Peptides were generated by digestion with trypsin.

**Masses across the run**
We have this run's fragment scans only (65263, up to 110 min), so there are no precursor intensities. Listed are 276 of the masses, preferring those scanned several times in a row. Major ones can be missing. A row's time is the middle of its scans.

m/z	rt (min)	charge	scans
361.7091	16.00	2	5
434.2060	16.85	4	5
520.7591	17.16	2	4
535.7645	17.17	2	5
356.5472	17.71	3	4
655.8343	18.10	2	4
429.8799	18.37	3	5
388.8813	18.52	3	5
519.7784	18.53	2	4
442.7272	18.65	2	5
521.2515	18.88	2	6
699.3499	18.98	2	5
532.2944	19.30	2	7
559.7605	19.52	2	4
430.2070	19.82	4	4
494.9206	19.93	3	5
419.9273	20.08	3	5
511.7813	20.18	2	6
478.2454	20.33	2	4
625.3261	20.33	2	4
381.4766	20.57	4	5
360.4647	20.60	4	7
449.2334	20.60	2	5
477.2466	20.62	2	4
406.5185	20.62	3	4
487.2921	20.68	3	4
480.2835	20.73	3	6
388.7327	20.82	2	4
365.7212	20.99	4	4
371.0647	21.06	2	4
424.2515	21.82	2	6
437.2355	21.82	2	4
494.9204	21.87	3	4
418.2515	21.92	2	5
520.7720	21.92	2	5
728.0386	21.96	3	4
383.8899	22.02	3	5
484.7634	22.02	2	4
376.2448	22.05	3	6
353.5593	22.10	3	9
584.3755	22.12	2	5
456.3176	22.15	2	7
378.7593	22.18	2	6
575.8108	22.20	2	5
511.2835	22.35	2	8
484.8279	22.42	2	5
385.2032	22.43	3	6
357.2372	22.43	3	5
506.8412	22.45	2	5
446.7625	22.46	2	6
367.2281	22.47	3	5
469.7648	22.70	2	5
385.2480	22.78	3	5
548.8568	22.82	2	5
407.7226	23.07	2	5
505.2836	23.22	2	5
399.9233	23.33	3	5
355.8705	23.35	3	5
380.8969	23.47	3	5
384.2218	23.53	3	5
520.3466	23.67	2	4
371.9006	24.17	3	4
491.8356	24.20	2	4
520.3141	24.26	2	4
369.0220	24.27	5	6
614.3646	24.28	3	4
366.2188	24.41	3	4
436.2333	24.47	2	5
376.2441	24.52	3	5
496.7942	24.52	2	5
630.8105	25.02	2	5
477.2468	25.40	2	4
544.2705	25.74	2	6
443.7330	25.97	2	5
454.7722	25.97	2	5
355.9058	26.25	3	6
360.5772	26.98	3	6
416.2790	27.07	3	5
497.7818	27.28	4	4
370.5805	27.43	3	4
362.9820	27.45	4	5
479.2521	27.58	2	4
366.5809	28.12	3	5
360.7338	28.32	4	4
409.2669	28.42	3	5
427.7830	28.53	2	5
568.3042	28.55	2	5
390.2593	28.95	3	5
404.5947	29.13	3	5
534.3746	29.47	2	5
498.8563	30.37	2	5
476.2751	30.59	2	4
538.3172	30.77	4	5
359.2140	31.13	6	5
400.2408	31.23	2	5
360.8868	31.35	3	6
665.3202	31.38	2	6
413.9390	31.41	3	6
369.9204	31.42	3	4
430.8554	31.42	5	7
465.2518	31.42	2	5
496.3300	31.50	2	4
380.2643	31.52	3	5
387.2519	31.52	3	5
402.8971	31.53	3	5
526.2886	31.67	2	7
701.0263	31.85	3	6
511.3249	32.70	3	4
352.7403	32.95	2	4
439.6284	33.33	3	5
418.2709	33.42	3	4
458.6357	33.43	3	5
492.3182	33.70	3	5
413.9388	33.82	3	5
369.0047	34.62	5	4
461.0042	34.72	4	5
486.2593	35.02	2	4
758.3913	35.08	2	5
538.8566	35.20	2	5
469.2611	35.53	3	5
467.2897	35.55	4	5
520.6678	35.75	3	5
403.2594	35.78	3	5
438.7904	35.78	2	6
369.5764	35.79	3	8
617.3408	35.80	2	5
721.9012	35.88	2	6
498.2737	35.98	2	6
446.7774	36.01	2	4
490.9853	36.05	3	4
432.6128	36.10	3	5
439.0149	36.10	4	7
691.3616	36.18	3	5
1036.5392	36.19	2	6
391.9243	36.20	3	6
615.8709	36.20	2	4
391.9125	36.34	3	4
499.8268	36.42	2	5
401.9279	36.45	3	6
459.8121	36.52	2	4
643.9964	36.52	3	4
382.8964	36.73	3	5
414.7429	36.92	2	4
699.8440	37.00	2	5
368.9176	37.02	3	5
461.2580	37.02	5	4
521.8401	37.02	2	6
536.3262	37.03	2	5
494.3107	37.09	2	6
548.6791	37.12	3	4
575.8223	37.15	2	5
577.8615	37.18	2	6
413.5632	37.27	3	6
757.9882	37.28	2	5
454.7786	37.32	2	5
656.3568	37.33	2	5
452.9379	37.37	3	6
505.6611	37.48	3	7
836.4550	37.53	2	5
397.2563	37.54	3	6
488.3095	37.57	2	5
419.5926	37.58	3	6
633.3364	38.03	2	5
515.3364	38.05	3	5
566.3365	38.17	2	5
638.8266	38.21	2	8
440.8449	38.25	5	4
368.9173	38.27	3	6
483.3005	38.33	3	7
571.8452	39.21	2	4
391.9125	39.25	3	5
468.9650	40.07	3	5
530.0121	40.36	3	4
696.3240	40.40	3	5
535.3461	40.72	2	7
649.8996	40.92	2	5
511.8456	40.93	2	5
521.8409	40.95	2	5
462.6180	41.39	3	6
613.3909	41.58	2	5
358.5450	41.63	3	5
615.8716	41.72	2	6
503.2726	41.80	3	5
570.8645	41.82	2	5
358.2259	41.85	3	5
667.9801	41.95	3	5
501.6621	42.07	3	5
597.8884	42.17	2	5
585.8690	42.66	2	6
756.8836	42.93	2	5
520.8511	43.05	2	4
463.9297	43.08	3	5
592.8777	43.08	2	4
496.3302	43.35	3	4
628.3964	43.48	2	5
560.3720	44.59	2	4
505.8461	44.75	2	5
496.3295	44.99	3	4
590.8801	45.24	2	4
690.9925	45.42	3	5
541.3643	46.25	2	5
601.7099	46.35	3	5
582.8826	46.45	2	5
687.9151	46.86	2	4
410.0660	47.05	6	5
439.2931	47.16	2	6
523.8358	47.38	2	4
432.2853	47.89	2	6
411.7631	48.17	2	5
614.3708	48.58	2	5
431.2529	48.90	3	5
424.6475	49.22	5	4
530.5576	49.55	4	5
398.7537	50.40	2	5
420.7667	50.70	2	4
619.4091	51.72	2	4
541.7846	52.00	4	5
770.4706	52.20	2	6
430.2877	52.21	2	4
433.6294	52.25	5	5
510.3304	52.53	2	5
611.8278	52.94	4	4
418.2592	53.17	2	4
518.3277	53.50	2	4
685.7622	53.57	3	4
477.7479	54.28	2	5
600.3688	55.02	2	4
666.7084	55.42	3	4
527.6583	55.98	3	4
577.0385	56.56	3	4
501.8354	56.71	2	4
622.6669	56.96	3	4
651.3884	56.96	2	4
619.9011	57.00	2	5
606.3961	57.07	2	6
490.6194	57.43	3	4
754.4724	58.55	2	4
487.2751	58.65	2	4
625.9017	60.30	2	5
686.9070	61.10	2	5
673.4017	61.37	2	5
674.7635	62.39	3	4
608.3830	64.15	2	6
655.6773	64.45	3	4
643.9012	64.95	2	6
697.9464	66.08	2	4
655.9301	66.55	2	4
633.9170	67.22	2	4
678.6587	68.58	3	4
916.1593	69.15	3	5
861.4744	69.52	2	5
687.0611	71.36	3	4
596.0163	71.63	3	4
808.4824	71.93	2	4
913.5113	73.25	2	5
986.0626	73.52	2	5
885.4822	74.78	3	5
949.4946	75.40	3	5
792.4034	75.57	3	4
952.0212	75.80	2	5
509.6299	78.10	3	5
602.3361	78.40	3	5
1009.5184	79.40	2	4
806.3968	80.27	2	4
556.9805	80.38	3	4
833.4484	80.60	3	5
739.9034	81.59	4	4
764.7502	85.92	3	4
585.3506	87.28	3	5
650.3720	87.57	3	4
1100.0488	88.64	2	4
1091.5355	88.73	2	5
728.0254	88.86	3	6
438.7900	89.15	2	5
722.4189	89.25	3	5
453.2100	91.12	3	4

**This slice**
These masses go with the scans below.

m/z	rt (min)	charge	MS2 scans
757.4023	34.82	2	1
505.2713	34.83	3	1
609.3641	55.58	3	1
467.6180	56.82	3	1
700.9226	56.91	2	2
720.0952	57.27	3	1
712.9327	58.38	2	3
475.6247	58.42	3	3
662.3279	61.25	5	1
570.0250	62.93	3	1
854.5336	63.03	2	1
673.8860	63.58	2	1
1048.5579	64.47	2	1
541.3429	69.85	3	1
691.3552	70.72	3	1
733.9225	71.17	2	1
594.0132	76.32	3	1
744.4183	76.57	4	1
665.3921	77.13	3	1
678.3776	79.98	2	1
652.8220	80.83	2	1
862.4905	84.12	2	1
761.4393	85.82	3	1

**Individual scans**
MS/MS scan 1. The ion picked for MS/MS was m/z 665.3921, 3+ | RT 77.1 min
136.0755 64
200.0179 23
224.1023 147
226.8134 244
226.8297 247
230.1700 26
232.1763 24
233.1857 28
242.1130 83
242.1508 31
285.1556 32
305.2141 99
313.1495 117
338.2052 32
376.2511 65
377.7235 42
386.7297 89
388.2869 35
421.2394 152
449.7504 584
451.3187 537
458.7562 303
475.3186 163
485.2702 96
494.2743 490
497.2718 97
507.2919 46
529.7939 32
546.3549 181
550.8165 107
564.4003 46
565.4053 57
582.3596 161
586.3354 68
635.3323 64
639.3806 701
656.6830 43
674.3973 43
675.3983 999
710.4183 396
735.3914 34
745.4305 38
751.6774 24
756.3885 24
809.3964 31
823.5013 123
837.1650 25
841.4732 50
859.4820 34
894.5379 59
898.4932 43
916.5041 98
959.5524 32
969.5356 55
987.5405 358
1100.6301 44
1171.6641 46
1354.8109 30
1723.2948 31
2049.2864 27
Peak annotations: 451.3187 [y1 +K[TMTpro]]; 582.3596 [y2 +M]; 639.3806 [y3 +G]; 710.4183 [y4 +A]; 823.5013 [y5 +L]; 894.5379 [y6 +A]; 376.2511 [b1 +[TMTpro]-A]; 475.3186 [b2 +V]; 546.3549 [b3 +A]; 675.3983 [b4 +E]; 859.4820 [b6 +PS]; 916.5041 [b7 +G]; 987.5405 [b8 +A]; 1100.6301 [b9 +L]; 1171.6641 [b10 +A]; 841.4732 [b6-H2O]; 898.4932 [b7-H2O]; 969.5356 [b8-H2O]; 959.5524 [a8]; 224.1023 [PSG-H2O internal]; 242.1130 [PSG internal]; 242.1508 [GAL internal]; 313.1495 [PSGA internal]; 497.2718 [PSGALA internal]; 305.2141 [cleaved tag]
Assignment: [TMTpro]-AVAEPSGALALAGMK[TMTpro] - 99%

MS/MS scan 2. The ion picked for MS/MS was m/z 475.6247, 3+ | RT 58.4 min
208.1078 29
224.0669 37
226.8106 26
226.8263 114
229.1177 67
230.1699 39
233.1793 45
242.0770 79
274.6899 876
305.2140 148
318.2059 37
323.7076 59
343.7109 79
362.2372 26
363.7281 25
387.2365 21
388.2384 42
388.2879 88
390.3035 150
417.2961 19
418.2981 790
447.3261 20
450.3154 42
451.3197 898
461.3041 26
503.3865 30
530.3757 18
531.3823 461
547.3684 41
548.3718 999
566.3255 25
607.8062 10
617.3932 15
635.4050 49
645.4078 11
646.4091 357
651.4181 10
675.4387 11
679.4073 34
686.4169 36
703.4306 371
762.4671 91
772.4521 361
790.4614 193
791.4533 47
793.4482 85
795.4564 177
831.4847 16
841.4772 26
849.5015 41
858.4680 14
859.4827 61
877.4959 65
Peak annotations: 451.3197 [y1 +K[TMTpro]]; 548.3718 [y2 +P]; 274.6899 [y2 2+]; 635.4050 [y3 +S]; 318.2059 [y3 2+]; 418.2981 [b1 +[TMTpro]-L]; 531.3823 [b2 +L]; 646.4091 [b3 +D]; 703.4306 [b4 +G]; 790.4614 [b5 +S]; 877.4959 [b6 +S]; 617.3932 [y3-H2O]; 772.4521 [b5-H2O]; 859.4827 [b6-H2O]; 390.3035 [a1]; 503.3865 [a2]; 675.4387 [a4]; 762.4671 [a5]; 849.5015 [a6]; 229.1177 [LD internal]; 305.2140 [cleaved tag]
Assignment: [TMTpro]-LLDGSSPK[TMTpro] - 99%

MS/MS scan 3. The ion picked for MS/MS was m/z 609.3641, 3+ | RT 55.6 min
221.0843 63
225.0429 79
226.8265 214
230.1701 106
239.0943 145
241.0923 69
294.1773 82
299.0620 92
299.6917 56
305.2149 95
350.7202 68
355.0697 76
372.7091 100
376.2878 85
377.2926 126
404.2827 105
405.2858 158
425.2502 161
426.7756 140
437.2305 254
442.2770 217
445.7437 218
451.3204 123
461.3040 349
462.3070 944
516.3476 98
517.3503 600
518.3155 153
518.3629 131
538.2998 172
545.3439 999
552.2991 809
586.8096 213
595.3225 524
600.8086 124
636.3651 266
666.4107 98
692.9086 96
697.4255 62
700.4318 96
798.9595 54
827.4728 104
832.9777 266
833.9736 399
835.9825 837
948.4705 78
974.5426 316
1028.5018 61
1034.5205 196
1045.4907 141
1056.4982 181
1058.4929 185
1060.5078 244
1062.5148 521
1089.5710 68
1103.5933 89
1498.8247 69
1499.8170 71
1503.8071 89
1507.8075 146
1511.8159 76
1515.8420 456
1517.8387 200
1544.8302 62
Peak annotations: 442.2770 [y4]; 974.5426 [y8]; 1089.5710 [y9 +D]; 426.7756 [b2 2+ +[TMTpro]-K[TMTpro]D]; 636.3651 [b5 2+ +YQQ]; 692.9086 [b6 2+ +L]; 425.2502 [y4-NH3]; 305.2149 [cleaved tag]
Assignment: [TMTpro]-K[TMTpro]DYQQLPGLR - 65%

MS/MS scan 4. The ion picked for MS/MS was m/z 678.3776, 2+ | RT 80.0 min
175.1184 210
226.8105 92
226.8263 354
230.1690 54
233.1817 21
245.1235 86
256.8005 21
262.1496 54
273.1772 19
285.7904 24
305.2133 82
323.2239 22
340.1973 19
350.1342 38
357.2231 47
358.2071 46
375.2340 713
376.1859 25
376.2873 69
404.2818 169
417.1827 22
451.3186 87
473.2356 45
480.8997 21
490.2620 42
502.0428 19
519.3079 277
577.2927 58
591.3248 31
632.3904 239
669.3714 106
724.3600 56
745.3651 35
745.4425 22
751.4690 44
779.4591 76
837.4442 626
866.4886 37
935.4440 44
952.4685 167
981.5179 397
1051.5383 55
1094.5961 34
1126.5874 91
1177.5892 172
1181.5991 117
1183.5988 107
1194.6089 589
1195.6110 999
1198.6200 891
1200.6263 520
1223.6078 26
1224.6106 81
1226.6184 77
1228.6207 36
Peak annotations: 175.1184 [y1 +R]; 262.1496 [y2 +S]; 375.2340 [y3 +L]; 490.2620 [y4 +D]; 577.2927 [y5 +S]; 724.3600 [y6 +F]; 837.4442 [y7 +L]; 952.4685 [y8 +D]; 404.2818 [b1 +[TMTpro]-V]; 519.3079 [b2 +D]; 632.3904 [b3 +L]; 779.4591 [b4 +F]; 866.4886 [b5 +S]; 981.5179 [b6 +D]; 1094.5961 [b7 +L]; 245.1235 [y2-NH3]; 357.2231 [y3-H2O]; 358.2071 [y3-NH3]; 473.2356 [y4-NH3]; 935.4440 [y8-NH3]; 376.2873 [a1]; 751.4690 [a4]; 669.3714 [prec-H2O 2+]; 350.1342 [FSD internal]; 376.1859 [DLF internal]; 305.2133 [cleaved tag]
Assignment: [TMTpro]-VDLFSDLSR - 99%

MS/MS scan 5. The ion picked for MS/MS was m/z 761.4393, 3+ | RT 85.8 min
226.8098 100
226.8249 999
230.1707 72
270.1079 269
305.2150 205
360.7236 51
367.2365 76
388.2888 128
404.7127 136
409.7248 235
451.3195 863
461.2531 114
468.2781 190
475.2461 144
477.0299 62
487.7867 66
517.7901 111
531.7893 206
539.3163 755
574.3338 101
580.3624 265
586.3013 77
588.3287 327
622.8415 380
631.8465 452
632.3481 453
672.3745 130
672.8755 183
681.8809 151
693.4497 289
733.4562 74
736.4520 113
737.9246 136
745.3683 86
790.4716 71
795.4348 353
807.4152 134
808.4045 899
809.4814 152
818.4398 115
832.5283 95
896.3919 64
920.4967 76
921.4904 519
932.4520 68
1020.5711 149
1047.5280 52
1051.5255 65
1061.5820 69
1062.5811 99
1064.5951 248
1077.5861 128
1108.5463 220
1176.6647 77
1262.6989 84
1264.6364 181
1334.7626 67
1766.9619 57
Peak annotations: 451.3195 [y1 +K[TMTpro]]; 580.3624 [y2 +E]; 693.4497 [y3 +L]; 818.4398 [b4]; 409.7248 [b4 2+]; 475.2461 [b5 2+ +M]; 1062.5811 [b6 +L]; 531.7893 [b6 2+]; 588.3287 [b7 2+ +L]; 1262.6989 [b8 +S]; 631.8465 [b8 2+]; 737.9246 [b10 2+ +VL]; 795.4348 [b11 2+ +D]; 790.4716 [y4-H2O]; 932.4520 [b5-NH3]; 622.8415 [b8-H2O 2+]; 672.3745 [b9-H2O 2+]; 672.8755 [b9-NH3 2+]; 305.2150 [cleaved tag]; 632.3481 [b8 2+ 13C]
Assignment: [TMTpro]-RNQDMLLSVLDLEK[TMTpro] - 99%

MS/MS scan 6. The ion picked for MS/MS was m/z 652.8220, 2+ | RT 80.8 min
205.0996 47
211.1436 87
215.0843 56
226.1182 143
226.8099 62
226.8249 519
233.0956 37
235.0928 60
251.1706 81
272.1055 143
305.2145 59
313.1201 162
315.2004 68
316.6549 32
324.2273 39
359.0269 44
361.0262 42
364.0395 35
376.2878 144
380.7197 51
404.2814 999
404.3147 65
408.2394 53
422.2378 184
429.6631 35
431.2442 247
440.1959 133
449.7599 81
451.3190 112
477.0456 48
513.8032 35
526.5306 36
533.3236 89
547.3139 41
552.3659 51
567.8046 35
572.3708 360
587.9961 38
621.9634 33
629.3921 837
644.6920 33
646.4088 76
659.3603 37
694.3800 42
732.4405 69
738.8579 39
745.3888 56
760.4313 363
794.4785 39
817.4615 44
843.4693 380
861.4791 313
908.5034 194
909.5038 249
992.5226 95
Peak annotations: 313.1201 [y2 +MY]; 404.2814 [b1 +[TMTpro]-V]; 572.3708 [b3 +PA]; 629.3921 [b4 +G]; 760.4313 [b5 +M]; 861.4791 [b6 +T]; 992.5226 [b7 +M]; 843.4693 [b6-H2O]; 376.2878 [a1]; 732.4405 [a5]; 205.0996 [MT-CO internal]; 215.0843 [MT-H2O internal]; 226.1182 [PAG internal]; 233.0956 [MT internal]; 305.2145 [cleaved tag]
Assignment: [TMTpro]-VPAGMTMMY - 99%

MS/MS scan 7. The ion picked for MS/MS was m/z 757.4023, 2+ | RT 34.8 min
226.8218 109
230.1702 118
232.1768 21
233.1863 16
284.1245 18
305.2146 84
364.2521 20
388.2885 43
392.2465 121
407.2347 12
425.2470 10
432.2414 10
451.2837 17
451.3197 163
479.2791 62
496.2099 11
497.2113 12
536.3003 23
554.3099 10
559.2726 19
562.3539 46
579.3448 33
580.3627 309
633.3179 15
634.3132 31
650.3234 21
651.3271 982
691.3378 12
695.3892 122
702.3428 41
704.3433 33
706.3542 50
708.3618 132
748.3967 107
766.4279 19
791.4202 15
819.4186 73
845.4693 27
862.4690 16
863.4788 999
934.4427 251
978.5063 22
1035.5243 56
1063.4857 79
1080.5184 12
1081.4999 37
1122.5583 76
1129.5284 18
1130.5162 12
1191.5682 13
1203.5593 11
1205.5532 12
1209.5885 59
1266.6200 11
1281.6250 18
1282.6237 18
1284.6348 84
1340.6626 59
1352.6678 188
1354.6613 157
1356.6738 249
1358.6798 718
Peak annotations: 451.3197 [y1 +K[TMTpro]]; 580.3627 [y2 +Q[Deamidated]]; 695.3892 [y3 +D]; 766.4279 [y4 +A]; 863.4788 [y5 +P]; 432.2414 [y5 2+]; 978.5063 [y6 +D]; 1035.5243 [y7 +G]; 1122.5583 [y8 +S]; 392.2465 [b1 +[TMTpro]-S]; 479.2791 [b2 +S]; 536.3003 [b3 +G]; 651.3271 [b4 +D]; 819.4186 [b6 +PA]; 934.4427 [b7 +D]; 1063.4857 [b8 +Q[Deamidated]]; 562.3539 [y2-H2O]; 845.4693 [y5-H2O]; 633.3179 [b4-H2O]; 364.2521 [a1]; 451.2837 [a2]; 791.4202 [a6]; 748.3967 [prec-H2O 2+]; 284.1245 [DPA internal]; 305.2146 [cleaved tag]
Assignment: [TMTpro]-SSGDPADQ[Deamidated]K[TMTpro] - 99%

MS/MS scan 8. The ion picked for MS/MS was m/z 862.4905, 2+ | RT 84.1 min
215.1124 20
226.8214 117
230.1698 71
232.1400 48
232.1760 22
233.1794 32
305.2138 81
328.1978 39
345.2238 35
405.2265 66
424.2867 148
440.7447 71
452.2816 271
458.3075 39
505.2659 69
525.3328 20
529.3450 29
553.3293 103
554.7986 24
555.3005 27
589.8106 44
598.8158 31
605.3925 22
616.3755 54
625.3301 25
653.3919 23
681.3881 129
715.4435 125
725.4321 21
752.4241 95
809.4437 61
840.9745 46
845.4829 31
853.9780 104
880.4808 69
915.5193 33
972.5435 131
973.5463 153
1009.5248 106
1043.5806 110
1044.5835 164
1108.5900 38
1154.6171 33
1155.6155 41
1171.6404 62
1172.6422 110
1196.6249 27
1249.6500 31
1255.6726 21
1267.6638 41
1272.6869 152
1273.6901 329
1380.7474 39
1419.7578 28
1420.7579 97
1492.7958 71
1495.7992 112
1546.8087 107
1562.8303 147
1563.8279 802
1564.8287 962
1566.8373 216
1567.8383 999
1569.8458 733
Peak annotations: 232.1400 [y2 +GR]; 345.2238 [y3 +L]; 458.3075 [y4 +L]; 529.3450 [y5 +A]; 616.3755 [y6 +S]; 715.4435 [y7 +V]; 915.5193 [y9 +AE]; 972.5435 [y10 +G]; 1043.5806 [y11 +A]; 1171.6404 [y12 +Q]; 1272.6869 [y13 +T]; 452.2816 [b1 +[TMTpro]-F]; 553.3293 [b2 +T]; 681.3881 [b3 +Q]; 752.4241 [b4 +A]; 809.4437 [b5 +G]; 880.4808 [b6 +A]; 1009.5248 [b7 +E]; 1108.5900 [b8 +V]; 215.1124 [y2-NH3]; 328.1978 [y3-NH3]; 1154.6171 [y12-NH3]; 424.2867 [a1]; 525.3328 [a2]; 653.3919 [a3]; 853.9780 [prec-NH3 2+]; 305.2138 [cleaved tag]; 973.5463 [y10 13C]; 1155.6155 [y12-NH3 13C]
Assignment: [TMTpro]-FTQAGAEVSALLGR - 99%

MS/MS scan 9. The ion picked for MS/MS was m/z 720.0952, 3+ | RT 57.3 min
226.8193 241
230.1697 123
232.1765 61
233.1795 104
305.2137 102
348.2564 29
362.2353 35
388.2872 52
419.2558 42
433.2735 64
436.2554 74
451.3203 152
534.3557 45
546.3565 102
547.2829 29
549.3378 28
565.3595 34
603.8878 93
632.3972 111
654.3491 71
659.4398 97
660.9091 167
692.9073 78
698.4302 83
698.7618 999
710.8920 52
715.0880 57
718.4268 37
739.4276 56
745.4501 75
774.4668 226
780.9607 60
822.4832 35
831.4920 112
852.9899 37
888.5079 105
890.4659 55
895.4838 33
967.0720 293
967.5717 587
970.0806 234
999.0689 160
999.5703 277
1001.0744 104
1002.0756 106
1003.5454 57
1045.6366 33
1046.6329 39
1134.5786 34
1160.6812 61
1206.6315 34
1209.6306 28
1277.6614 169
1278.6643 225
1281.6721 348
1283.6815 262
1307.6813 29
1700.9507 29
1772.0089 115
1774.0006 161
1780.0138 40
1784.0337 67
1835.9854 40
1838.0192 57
Peak annotations: 451.3203 [y1 +K[TMTpro]]; 895.4838 [y5]; 692.9073 [y7 2+ +K[TMTpro]G]; 362.2353 [b1 +[TMTpro]-G]; 433.2735 [b2 +A]; 546.3565 [b3 +L]; 659.4398 [b4 +L]; 774.4668 [b5 +D]; 603.8878 [b6 2+ +K[TMTpro]]; 632.3972 [b7 2+ +G]; 745.4501 [b9 2+ +PE]; 780.9607 [b10 2+ +A]; 534.3557 [y2-CH4SO]; 831.4920 [y5-CH4SO]; 888.5079 [y6-CH4SO]; 660.9091 [y7-CH4SO 2+]; 1780.0138 [y11-NH3]; 698.7618 [prec-CH4SO 3+]; 305.2137 [cleaved tag]
Assignment: [TMTpro]-GALLDK[TMTpro]GPEAM[Oxidation]K[TMTpro] - 99%

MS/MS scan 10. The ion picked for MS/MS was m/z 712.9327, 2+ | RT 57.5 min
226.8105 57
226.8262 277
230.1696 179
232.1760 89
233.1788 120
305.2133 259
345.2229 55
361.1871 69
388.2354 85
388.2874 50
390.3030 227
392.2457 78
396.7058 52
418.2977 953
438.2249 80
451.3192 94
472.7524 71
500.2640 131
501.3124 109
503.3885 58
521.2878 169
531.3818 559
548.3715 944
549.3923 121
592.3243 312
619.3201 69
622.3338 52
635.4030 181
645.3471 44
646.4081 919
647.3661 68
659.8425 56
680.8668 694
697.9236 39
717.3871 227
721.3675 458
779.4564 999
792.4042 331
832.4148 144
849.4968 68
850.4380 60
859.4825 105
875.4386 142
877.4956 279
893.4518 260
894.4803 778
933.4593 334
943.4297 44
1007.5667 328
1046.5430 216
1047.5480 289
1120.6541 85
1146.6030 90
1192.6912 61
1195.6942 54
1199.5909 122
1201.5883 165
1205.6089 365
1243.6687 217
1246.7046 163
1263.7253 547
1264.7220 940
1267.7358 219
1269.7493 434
Same neutral mass as scan 2, at another charge. Shared peaks include that scan's b1, b2, b3, b6, y1, y2 and y3.
Peak annotations: 451.3192 [y1 +K[TMTpro]]; 548.3715 [y2 +P]; 635.4030 [y3 +S]; 779.4564 [y5 +GS]; 894.4803 [y6 +D]; 1007.5667 [y7 +L]; 418.2977 [b1 +[TMTpro]-L]; 531.3818 [b2 +L]; 646.4081 [b3 +D]; 877.4956 [b6 +GSS]; 859.4825 [b6-H2O]; 390.3030 [a1]; 503.3885 [a2]; 849.4968 [a6]; 305.2133 [cleaved tag]
Assignment: [TMTpro]-LLDGSSPK[TMTpro] - 99%

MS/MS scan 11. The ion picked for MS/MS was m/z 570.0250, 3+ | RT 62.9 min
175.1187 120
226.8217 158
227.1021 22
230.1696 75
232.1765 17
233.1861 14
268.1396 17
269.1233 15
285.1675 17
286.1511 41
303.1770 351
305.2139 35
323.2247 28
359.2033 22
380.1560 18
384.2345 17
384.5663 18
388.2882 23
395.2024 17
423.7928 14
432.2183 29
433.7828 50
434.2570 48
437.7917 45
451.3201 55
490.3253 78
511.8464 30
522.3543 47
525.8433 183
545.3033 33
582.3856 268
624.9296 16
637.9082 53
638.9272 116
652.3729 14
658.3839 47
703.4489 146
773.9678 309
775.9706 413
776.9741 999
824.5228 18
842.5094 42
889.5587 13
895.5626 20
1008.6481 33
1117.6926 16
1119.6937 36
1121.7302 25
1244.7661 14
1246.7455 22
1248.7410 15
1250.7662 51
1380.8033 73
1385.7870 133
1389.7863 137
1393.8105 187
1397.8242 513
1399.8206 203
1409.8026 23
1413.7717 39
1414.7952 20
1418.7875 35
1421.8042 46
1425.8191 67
Peak annotations: 175.1187 [y1 +R]; 303.1770 [y2 +Q]; 432.2183 [y3 +E]; 545.3033 [y4 +L]; 658.3839 [y5 +L]; 842.5094 [y7 +LA]; 637.9082 [y8 2+ +K[TMTpro]]; 434.2570 [b1 +[TMTpro]-E]; 433.7828 [b2 2+ +K[TMTpro]]; 490.3253 [b3 2+ +L]; 525.8433 [b4 2+ +A]; 582.3856 [b5 2+ +L]; 638.9272 [b6 2+ +L]; 703.4489 [b7 2+ +E]; 285.1675 [y2-H2O]; 286.1511 [y2-NH3]; 305.2139 [cleaved tag]
Assignment: [TMTpro]-EK[TMTpro]LALLEQR - 99%

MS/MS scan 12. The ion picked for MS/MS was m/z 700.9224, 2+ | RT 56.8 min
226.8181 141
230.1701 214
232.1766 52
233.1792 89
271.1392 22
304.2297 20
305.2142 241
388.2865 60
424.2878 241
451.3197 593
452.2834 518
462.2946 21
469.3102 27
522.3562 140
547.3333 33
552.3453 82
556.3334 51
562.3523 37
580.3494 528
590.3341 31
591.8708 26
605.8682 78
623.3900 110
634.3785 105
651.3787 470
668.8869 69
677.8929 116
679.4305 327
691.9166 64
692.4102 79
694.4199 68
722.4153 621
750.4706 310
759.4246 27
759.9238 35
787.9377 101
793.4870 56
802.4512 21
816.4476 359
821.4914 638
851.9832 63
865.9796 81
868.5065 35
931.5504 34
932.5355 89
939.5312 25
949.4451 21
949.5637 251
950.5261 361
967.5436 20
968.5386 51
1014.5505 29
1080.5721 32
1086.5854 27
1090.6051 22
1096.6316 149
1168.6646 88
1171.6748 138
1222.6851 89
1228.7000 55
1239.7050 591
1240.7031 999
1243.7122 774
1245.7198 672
Peak annotations: 451.3197 [y1 +K[TMTpro]]; 679.4305 [y3 +VE]; 750.4706 [y4 +A]; 949.5637 [y6 +QA]; 452.2834 [b1 +[TMTpro]-F]; 651.3787 [b3 +QA]; 722.4153 [b4 +A]; 821.4914 [b5 +V]; 950.5261 [b6 +E]; 562.3523 [y2-H2O]; 931.5504 [y6-H2O]; 932.5355 [y6-NH3]; 424.2878 [a1]; 552.3453 [a2]; 623.3900 [a3]; 694.4199 [a4]; 793.4870 [a5]; 691.9166 [prec-H2O 2+]; 692.4102 [prec-NH3 2+]; 271.1392 [QAA internal]; 305.2142 [cleaved tag]
Assignment: [TMTpro]-FQAAVEK[TMTpro] - 99%

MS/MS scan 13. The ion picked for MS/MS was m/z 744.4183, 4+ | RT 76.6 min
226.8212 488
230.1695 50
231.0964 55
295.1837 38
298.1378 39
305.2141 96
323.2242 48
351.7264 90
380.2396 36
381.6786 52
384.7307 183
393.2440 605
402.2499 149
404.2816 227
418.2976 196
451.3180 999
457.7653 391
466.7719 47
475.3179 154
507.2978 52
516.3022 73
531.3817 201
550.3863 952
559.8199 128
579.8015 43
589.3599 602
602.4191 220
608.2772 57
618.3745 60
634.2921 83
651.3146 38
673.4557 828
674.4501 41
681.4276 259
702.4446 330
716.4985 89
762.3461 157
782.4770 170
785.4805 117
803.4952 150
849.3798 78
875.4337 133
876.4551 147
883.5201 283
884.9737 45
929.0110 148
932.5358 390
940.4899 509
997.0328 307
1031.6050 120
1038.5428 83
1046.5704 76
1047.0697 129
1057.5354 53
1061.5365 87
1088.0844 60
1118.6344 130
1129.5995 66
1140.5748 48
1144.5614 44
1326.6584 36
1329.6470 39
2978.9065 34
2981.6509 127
Peak annotations: 451.3180 [y1 +K[TMTpro]]; 550.3863 [y2 +V]; 681.4276 [y3 +M]; 782.4770 [y4 +T]; 883.5201 [y5 +T]; 929.0110 [y14 2+]; 404.2816 [b1 +[TMTpro]-V]; 475.3179 [b2 +A]; 589.3599 [b3 +N]; 702.4446 [b4 +L]; 803.4952 [b5 +T]; 932.5358 [b6 +E]; 1031.6050 [b7 +V]; 1118.6344 [b8 +S]; 876.4551 [b14 2+]; 940.4899 [b15 2+ +Q]; 997.0328 [b16 2+ +I]; 1046.5704 [b17 2+ +V]; 785.4805 [b5-H2O]; 1088.0844 [b18-H2O 2+]; 674.4501 [a4]; 231.0964 [TE internal]; 634.2921 [PGINHD internal]; 305.2141 [cleaved tag]; 1047.0697 [b17 2+ 13C]
Assignment: [TMTpro]-VANLTEVSPGINHDQIVTTMVK[TMTpro] - 99%

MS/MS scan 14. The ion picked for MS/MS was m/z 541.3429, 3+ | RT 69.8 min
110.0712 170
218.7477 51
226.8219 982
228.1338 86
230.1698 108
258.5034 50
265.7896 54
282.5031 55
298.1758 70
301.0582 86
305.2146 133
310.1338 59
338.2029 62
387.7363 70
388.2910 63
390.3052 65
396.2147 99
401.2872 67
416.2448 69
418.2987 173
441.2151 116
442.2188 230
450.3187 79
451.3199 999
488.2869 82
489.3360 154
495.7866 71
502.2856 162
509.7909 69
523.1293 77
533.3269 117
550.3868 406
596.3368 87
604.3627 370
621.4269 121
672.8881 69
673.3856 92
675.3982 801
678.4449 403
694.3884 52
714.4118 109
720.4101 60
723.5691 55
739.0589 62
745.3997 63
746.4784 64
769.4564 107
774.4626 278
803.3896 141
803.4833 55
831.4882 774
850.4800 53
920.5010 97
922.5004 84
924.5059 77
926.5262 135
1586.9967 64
Peak annotations: 451.3199 [y1 +K[TMTpro]]; 550.3868 [y2 +V]; 621.4269 [y3 +A]; 678.4449 [y4 +G]; 418.2987 [b1 +[TMTpro]-L]; 489.3360 [b2 +A]; 604.3627 [b3 +N[Deamidated]]; 675.3982 [b4 +A]; 774.4626 [b5 +V]; 831.4882 [b6 +G]; 390.3052 [a1]; 228.1338 [AVG internal]; 305.2146 [cleaved tag]
Assignment: [TMTpro]-LAN[Deamidated]AVGIGAVK[TMTpro] - 99%

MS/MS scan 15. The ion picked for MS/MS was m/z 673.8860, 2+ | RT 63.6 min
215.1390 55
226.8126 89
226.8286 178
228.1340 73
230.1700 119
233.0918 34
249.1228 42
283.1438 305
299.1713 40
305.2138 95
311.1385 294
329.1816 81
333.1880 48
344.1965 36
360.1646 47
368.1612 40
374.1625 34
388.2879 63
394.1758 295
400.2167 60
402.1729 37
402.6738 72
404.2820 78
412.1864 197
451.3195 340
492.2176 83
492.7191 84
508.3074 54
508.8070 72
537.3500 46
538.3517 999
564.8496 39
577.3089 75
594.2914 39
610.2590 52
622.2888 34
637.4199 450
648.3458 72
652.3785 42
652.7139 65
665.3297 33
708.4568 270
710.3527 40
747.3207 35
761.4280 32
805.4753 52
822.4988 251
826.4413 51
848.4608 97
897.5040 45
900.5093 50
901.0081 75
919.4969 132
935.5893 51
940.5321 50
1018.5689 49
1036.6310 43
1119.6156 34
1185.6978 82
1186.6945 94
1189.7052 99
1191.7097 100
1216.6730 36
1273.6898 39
Peak annotations: 451.3195 [y1 +K[TMTpro]]; 538.3517 [y2 +S]; 637.4199 [y3 +V]; 708.4568 [y4 +A]; 822.4988 [y5 +N]; 935.5893 [y6 +L]; 1036.6310 [y7 +T]; 311.1385 [b2 +YF]; 412.1864 [b3 +T]; 710.3527 [b6 +LNA]; 805.4753 [y5-NH3]; 394.1758 [b3-H2O]; 622.2888 [b5-NH3]; 283.1438 [a2]; 215.1390 [TL internal]; 228.1340 [LN internal]; 249.1228 [FT internal]; 299.1713 [LNA internal]; 329.1816 [TLN internal]; 400.2167 [TLNA internal]; 305.2138 [cleaved tag]
Assignment: YFTLNAVSK[TMTpro] - 99%

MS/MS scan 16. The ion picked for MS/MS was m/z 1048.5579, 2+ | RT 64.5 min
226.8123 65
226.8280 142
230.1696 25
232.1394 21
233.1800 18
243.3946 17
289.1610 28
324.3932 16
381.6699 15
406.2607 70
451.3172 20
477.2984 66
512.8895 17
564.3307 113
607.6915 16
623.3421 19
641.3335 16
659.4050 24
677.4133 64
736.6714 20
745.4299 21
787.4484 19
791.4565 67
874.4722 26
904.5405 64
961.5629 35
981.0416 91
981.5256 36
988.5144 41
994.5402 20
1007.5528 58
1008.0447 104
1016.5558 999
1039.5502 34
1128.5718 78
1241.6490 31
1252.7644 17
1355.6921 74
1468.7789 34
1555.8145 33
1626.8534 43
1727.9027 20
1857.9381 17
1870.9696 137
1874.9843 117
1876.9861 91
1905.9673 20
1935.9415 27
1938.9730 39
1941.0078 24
Peak annotations: 232.1394 [y2 +GR]; 289.1610 [y3 +G]; 874.4722 [y9]; 988.5144 [y10 +N]; 406.2607 [b1 +[TMTpro]-T]; 477.2984 [b2 +A]; 564.3307 [b3 +S]; 677.4133 [b4 +I]; 791.4565 [b5 +N]; 904.5405 [b6 +L]; 961.5629 [b7 +G]; 1128.5718 [y12-CH4SO]; 1241.6490 [y13-CH4SO]; 1355.6921 [y14-CH4SO]; 1468.7789 [y15-CH4SO]; 1555.8145 [y16-CH4SO]; 1626.8534 [y17-CH4SO]; 659.4050 [b4-H2O]; 1016.5558 [prec-CH4SO 2+]; 1039.5502 [prec-H2O 2+]
Assignment: [TMTpro]-TASINLGM[Oxidation]NSSALNIGGR - 99%

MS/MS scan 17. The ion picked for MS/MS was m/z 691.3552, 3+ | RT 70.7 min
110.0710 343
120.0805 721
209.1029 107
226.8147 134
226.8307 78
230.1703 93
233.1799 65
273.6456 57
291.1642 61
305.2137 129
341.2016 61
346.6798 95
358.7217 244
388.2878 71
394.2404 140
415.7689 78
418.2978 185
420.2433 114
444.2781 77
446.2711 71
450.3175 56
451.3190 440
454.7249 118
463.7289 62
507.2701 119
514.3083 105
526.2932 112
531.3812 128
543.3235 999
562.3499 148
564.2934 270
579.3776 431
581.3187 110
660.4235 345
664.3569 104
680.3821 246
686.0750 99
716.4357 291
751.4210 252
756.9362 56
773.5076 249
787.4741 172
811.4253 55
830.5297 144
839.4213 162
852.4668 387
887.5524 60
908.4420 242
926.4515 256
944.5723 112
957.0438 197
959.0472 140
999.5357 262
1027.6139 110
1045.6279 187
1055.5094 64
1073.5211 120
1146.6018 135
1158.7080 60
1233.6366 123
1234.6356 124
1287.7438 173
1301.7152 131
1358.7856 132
Peak annotations: 446.2711 [y4]; 543.3235 [y5 +P]; 680.3821 [y6 +H]; 751.4210 [y7 +A]; 852.4668 [y8 +T]; 999.5357 [y9 +F]; 1146.6018 [y10 +F]; 1233.6366 [y11 +S]; 420.2433 [b1 +[TMTpro]-D]; 507.2701 [b2 +S]; 564.2934 [b3 +G]; 839.4213 [b5 +QF]; 926.4515 [b6 +S]; 1073.5211 [b7 +F]; 526.2932 [y5-NH3]; 908.4420 [b6-H2O]; 1055.5094 [b7-H2O]; 811.4253 [a5]; 209.1029 [AH internal]; 110.0710 [imm. H]; 120.0805 [imm. F]; 305.2137 [cleaved tag]; 1234.6356 [y11 13C]
Assignment: [TMTpro]-DSGQFSFFTAHPGITR - 99%
Probable co-eluting peptide: [TMTpro]-LLEIGGGTLEAHQK[TMTpro] (3+, m/z 692.08): 451.3190 [y1]; 531.3812 [b2]; 579.3776 [y2]; 660.4235 [b3]; 716.4357 [y3]; 773.5076 [b4]; 787.4741 [y4]; 830.5297 [b5]; 887.5524 [b6]; 944.5723 [b7]; 1158.7080 [b9]; 1287.7438 [b10]; 1301.7152 [y10]; 1358.7856 [b11]

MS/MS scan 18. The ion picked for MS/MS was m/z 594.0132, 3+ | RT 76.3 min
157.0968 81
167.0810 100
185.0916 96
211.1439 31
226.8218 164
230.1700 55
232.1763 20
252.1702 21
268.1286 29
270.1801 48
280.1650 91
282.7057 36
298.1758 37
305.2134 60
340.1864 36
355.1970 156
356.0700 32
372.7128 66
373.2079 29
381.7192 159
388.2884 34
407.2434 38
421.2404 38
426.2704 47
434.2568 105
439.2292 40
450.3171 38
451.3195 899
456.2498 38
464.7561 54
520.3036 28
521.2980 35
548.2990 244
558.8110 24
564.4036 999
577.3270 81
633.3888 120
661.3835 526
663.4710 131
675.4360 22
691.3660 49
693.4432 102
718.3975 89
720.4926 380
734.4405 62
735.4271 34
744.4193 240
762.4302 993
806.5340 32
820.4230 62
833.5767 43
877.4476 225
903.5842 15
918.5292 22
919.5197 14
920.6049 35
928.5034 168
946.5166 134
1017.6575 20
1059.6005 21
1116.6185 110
Peak annotations: 451.3195 [y1 +K[TMTpro]]; 564.4036 [y2 +L]; 282.7057 [y2 2+]; 693.4432 [y3 +E]; 806.5340 [y4 +L]; 903.5842 [y5 +P]; 520.3036 [b3 +[TMTpro]-GTG]; 577.3270 [b4 +G]; 820.4230 [b6 +WG]; 877.4476 [b7 +G]; 675.4360 [y3-H2O]; 340.1864 [PLE internal]; 305.2134 [cleaved tag]
Assignment: [TMTpro]-GTGGWGGPLELK[TMTpro] - 99%

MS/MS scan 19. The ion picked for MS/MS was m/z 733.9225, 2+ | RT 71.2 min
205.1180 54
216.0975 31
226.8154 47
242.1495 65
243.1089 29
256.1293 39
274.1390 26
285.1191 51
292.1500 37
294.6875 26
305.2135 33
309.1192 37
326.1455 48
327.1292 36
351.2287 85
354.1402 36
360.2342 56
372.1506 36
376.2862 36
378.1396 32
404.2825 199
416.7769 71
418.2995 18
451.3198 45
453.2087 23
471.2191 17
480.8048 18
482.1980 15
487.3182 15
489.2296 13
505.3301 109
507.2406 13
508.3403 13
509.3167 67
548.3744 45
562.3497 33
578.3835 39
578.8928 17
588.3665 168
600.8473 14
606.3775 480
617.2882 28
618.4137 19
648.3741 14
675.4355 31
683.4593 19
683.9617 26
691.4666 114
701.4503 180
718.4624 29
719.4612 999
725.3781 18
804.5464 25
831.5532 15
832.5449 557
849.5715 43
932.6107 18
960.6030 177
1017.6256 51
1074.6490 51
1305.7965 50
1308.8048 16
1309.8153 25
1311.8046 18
Peak annotations: 205.1180 [y2 +SV]; 292.1500 [y3 +S]; 507.2406 [y6 +GGT]; 404.2825 [b1 +[TMTpro]-V]; 505.3301 [b2 +T]; 606.3775 [b3 +T]; 719.4612 [b4 +I]; 832.5449 [b5 +I]; 960.6030 [b6 +Q]; 1017.6256 [b7 +G]; 1074.6490 [b8 +G]; 274.1390 [y3-H2O]; 489.2296 [y6-H2O]; 617.2882 [y7-H2O]; 487.3182 [b2-H2O]; 588.3665 [b3-H2O]; 701.4503 [b4-H2O]; 376.2862 [a1]; 578.3835 [a3]; 691.4666 [a4]; 804.5464 [a5]; 932.6107 [a6]; 216.0975 [GGT internal]; 242.1495 [IQ internal]; 243.1089 [QGG internal]; 305.2135 [cleaved tag]
Assignment: [TMTpro]-VTTIIQGGTSSV - 99%

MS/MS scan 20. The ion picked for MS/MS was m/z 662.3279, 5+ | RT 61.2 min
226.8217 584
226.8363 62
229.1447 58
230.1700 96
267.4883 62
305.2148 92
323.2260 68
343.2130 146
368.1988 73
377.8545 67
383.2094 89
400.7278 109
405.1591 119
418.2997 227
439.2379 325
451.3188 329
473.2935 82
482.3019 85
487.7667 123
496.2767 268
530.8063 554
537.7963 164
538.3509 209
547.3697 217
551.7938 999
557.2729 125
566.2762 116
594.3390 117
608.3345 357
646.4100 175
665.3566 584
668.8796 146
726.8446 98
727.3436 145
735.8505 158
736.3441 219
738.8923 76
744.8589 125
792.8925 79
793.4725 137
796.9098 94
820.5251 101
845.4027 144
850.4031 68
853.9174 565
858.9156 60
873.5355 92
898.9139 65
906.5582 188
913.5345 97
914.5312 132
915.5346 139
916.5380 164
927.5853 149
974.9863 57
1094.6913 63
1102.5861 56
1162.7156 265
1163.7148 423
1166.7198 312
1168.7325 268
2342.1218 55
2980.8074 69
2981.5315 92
Peak annotations: 343.2130 [y5 2+]; 229.1447 [y5 3+]; 400.7278 [y6 2+ +D]; 267.4883 [y6 3+]; 566.2762 [y9 2+ +DTD]; 377.8545 [y9 3+]; 744.8589 [y12 2+ +ELD]; 858.9156 [y14 2+ +DI]; 439.2379 [b5 2+]; 487.7667 [b6 2+ +P]; 1102.5861 [b7 +Q]; 551.7938 [b7 2+]; 608.3345 [b8 2+ +I]; 665.3566 [b9 2+ +N]; 738.8923 [b10 2+ +F]; 853.9174 [b12 2+ +DD]; 974.9863 [b14 2+ +IE]; 557.2729 [y9-H2O 2+]; 735.8505 [y12-H2O 2+]; 736.3441 [y12-NH3 2+]; 792.8925 [y13-NH3 2+]; 850.4031 [y14-NH3 2+]; 845.4027 [b12-NH3 2+]; 305.2148 [cleaved tag]
Assignment: [TMTpro]-TERGEPQINFDDIELDDTDDRRPTR - 99%

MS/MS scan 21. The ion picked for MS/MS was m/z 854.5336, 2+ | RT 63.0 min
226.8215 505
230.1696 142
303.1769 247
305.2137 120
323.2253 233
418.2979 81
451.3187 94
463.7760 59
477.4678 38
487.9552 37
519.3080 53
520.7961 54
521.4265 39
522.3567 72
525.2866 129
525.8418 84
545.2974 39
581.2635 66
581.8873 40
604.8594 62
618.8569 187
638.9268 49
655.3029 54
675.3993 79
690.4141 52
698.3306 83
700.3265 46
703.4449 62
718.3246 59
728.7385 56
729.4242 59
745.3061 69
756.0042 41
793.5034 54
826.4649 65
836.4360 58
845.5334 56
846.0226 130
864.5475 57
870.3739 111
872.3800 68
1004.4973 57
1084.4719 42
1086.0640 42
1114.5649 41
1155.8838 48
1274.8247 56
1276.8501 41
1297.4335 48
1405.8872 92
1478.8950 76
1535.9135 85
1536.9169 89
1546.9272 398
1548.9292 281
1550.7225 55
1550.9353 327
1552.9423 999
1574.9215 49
Same neutral mass as scan 11, in a different charge state and at about the same time. The peaks in common include that scan's b4 2+, b6 2+, b7 2+, y2 and y4.
Peak annotations: 303.1769 [y2 +QR]; 545.2974 [y4 +LE]; 729.4242 [y6 +AL]; 525.8418 [b4 2+]; 1276.8501 [b6 +LL]; 638.9268 [b6 2+]; 1405.8872 [b7 +E]; 703.4449 [b7 2+]; 845.5334 [prec-H2O 2+]; 846.0226 [prec-NH3 2+]; 305.2137 [cleaved tag]
Assignment: [TMTpro]-EK[TMTpro]LALLEQR - 90%

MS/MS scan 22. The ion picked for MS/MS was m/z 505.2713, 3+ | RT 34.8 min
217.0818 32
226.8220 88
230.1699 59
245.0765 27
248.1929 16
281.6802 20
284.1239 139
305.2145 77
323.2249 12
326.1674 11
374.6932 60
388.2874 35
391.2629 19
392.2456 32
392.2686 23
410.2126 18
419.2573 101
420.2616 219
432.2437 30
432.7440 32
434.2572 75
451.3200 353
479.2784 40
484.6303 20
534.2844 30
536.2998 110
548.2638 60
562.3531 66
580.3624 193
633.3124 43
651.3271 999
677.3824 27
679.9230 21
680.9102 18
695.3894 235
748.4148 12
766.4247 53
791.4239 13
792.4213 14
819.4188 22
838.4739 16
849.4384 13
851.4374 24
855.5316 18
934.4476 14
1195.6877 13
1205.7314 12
The same neutral mass as scan 7, in a different charge state and at about the same time. Recurring here: scan 7's b4, b6, b7, y1, y2, y3, y4 and y5 2+.
Peak annotations: 451.3200 [y1 +K[TMTpro]]; 580.3624 [y2 +Q[Deamidated]]; 695.3894 [y3 +D]; 766.4247 [y4 +A]; 432.2437 [y5 2+ +P]; 392.2456 [b1 +[TMTpro]-S]; 479.2784 [b2 +S]; 536.2998 [b3 +G]; 651.3271 [b4 +D]; 819.4188 [b6 +PA]; 934.4476 [b7 +D]; 562.3531 [y2-H2O]; 677.3824 [y3-H2O]; 748.4148 [y4-H2O]; 633.3124 [b4-H2O]; 791.4239 [a6]; 217.0818 [DQ[Deamidated]-CO internal]; 245.0765 [DQ[Deamidated] internal]; 284.1239 [DPA internal]; 305.2145 [cleaved tag]; 432.7440 [y5 2+ 13C]
Assignment: [TMTpro]-SSGDPADQ[Deamidated]K[TMTpro] - 99%

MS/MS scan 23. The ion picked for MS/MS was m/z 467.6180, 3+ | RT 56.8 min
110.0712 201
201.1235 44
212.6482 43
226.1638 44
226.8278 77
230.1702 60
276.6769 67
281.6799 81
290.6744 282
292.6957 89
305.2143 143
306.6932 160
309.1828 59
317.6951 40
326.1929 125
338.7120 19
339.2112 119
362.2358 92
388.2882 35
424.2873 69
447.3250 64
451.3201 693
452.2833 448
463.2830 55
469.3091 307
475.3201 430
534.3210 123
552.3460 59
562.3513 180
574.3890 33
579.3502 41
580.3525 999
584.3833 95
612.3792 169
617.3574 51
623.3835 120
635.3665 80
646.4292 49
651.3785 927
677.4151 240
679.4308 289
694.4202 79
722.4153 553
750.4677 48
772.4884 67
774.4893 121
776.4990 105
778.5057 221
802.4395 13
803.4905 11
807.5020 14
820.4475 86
Same neutral mass as scan 12, in a different charge state and at about the same time. Recurring here: that scan's b1, b3, b4, y1, y3 and y4.
Peak annotations: 451.3201 [y1 +K[TMTpro]]; 226.1638 [y1 2+]; 679.4308 [y3 +VE]; 750.4677 [y4 +A]; 452.2833 [b1 +[TMTpro]-F]; 651.3785 [b3 +QA]; 722.4153 [b4 +A]; 562.3513 [y2-H2O]; 281.6799 [y2-H2O 2+]; 803.4905 [y5-H2O]; 424.2873 [a1]; 552.3460 [a2]; 623.3835 [a3]; 694.4202 [a4]; 305.2143 [cleaved tag]
Assignment: [TMTpro]-FQAAVEK[TMTpro] - 98%

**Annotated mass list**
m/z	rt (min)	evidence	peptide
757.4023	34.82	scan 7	[TMTpro]-SSGDPADQ[Deamidated]K[TMTpro]
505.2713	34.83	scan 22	[TMTpro]-SSGDPADQ[Deamidated]K[TMTpro]
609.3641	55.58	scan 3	[TMTpro]-K[TMTpro]DYQQLPGLR (uncertain)
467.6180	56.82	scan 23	[TMTpro]-FQAAVEK[TMTpro]
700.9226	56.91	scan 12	[TMTpro]-FQAAVEK[TMTpro]
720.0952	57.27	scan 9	[TMTpro]-GALLDK[TMTpro]GPEAM[Oxidation]K[TMTpro]
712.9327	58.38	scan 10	[TMTpro]-LLDGSSPK[TMTpro]
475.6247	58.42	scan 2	[TMTpro]-LLDGSSPK[TMTpro]
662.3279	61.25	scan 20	[TMTpro]-TERGEPQINFDDIELDDTDDRRPTR
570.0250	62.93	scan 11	[TMTpro]-EK[TMTpro]LALLEQR
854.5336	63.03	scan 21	[TMTpro]-EK[TMTpro]LALLEQR
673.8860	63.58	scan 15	YFTLNAVSK[TMTpro]
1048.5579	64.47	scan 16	[TMTpro]-TASINLGM[Oxidation]NSSALNIGGR
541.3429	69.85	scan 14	[TMTpro]-LAN[Deamidated]AVGIGAVK[TMTpro]
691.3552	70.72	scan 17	[TMTpro]-DSGQFSFFTAHPGITR
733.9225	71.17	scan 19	[TMTpro]-VTTIIQGGTSSV
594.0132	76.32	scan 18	[TMTpro]-GTGGWGGPLELK[TMTpro]
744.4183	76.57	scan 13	[TMTpro]-VANLTEVSPGINHDQIVTTMVK[TMTpro]
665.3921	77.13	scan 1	[TMTpro]-AVAEPSGALALAGMK[TMTpro]
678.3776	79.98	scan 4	[TMTpro]-VDLFSDLSR
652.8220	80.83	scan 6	[TMTpro]-VPAGMTMMY
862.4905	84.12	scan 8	[TMTpro]-FTQAGAEVSALLGR
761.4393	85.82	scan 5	[TMTpro]-RNQDMLLSVLDLEK[TMTpro]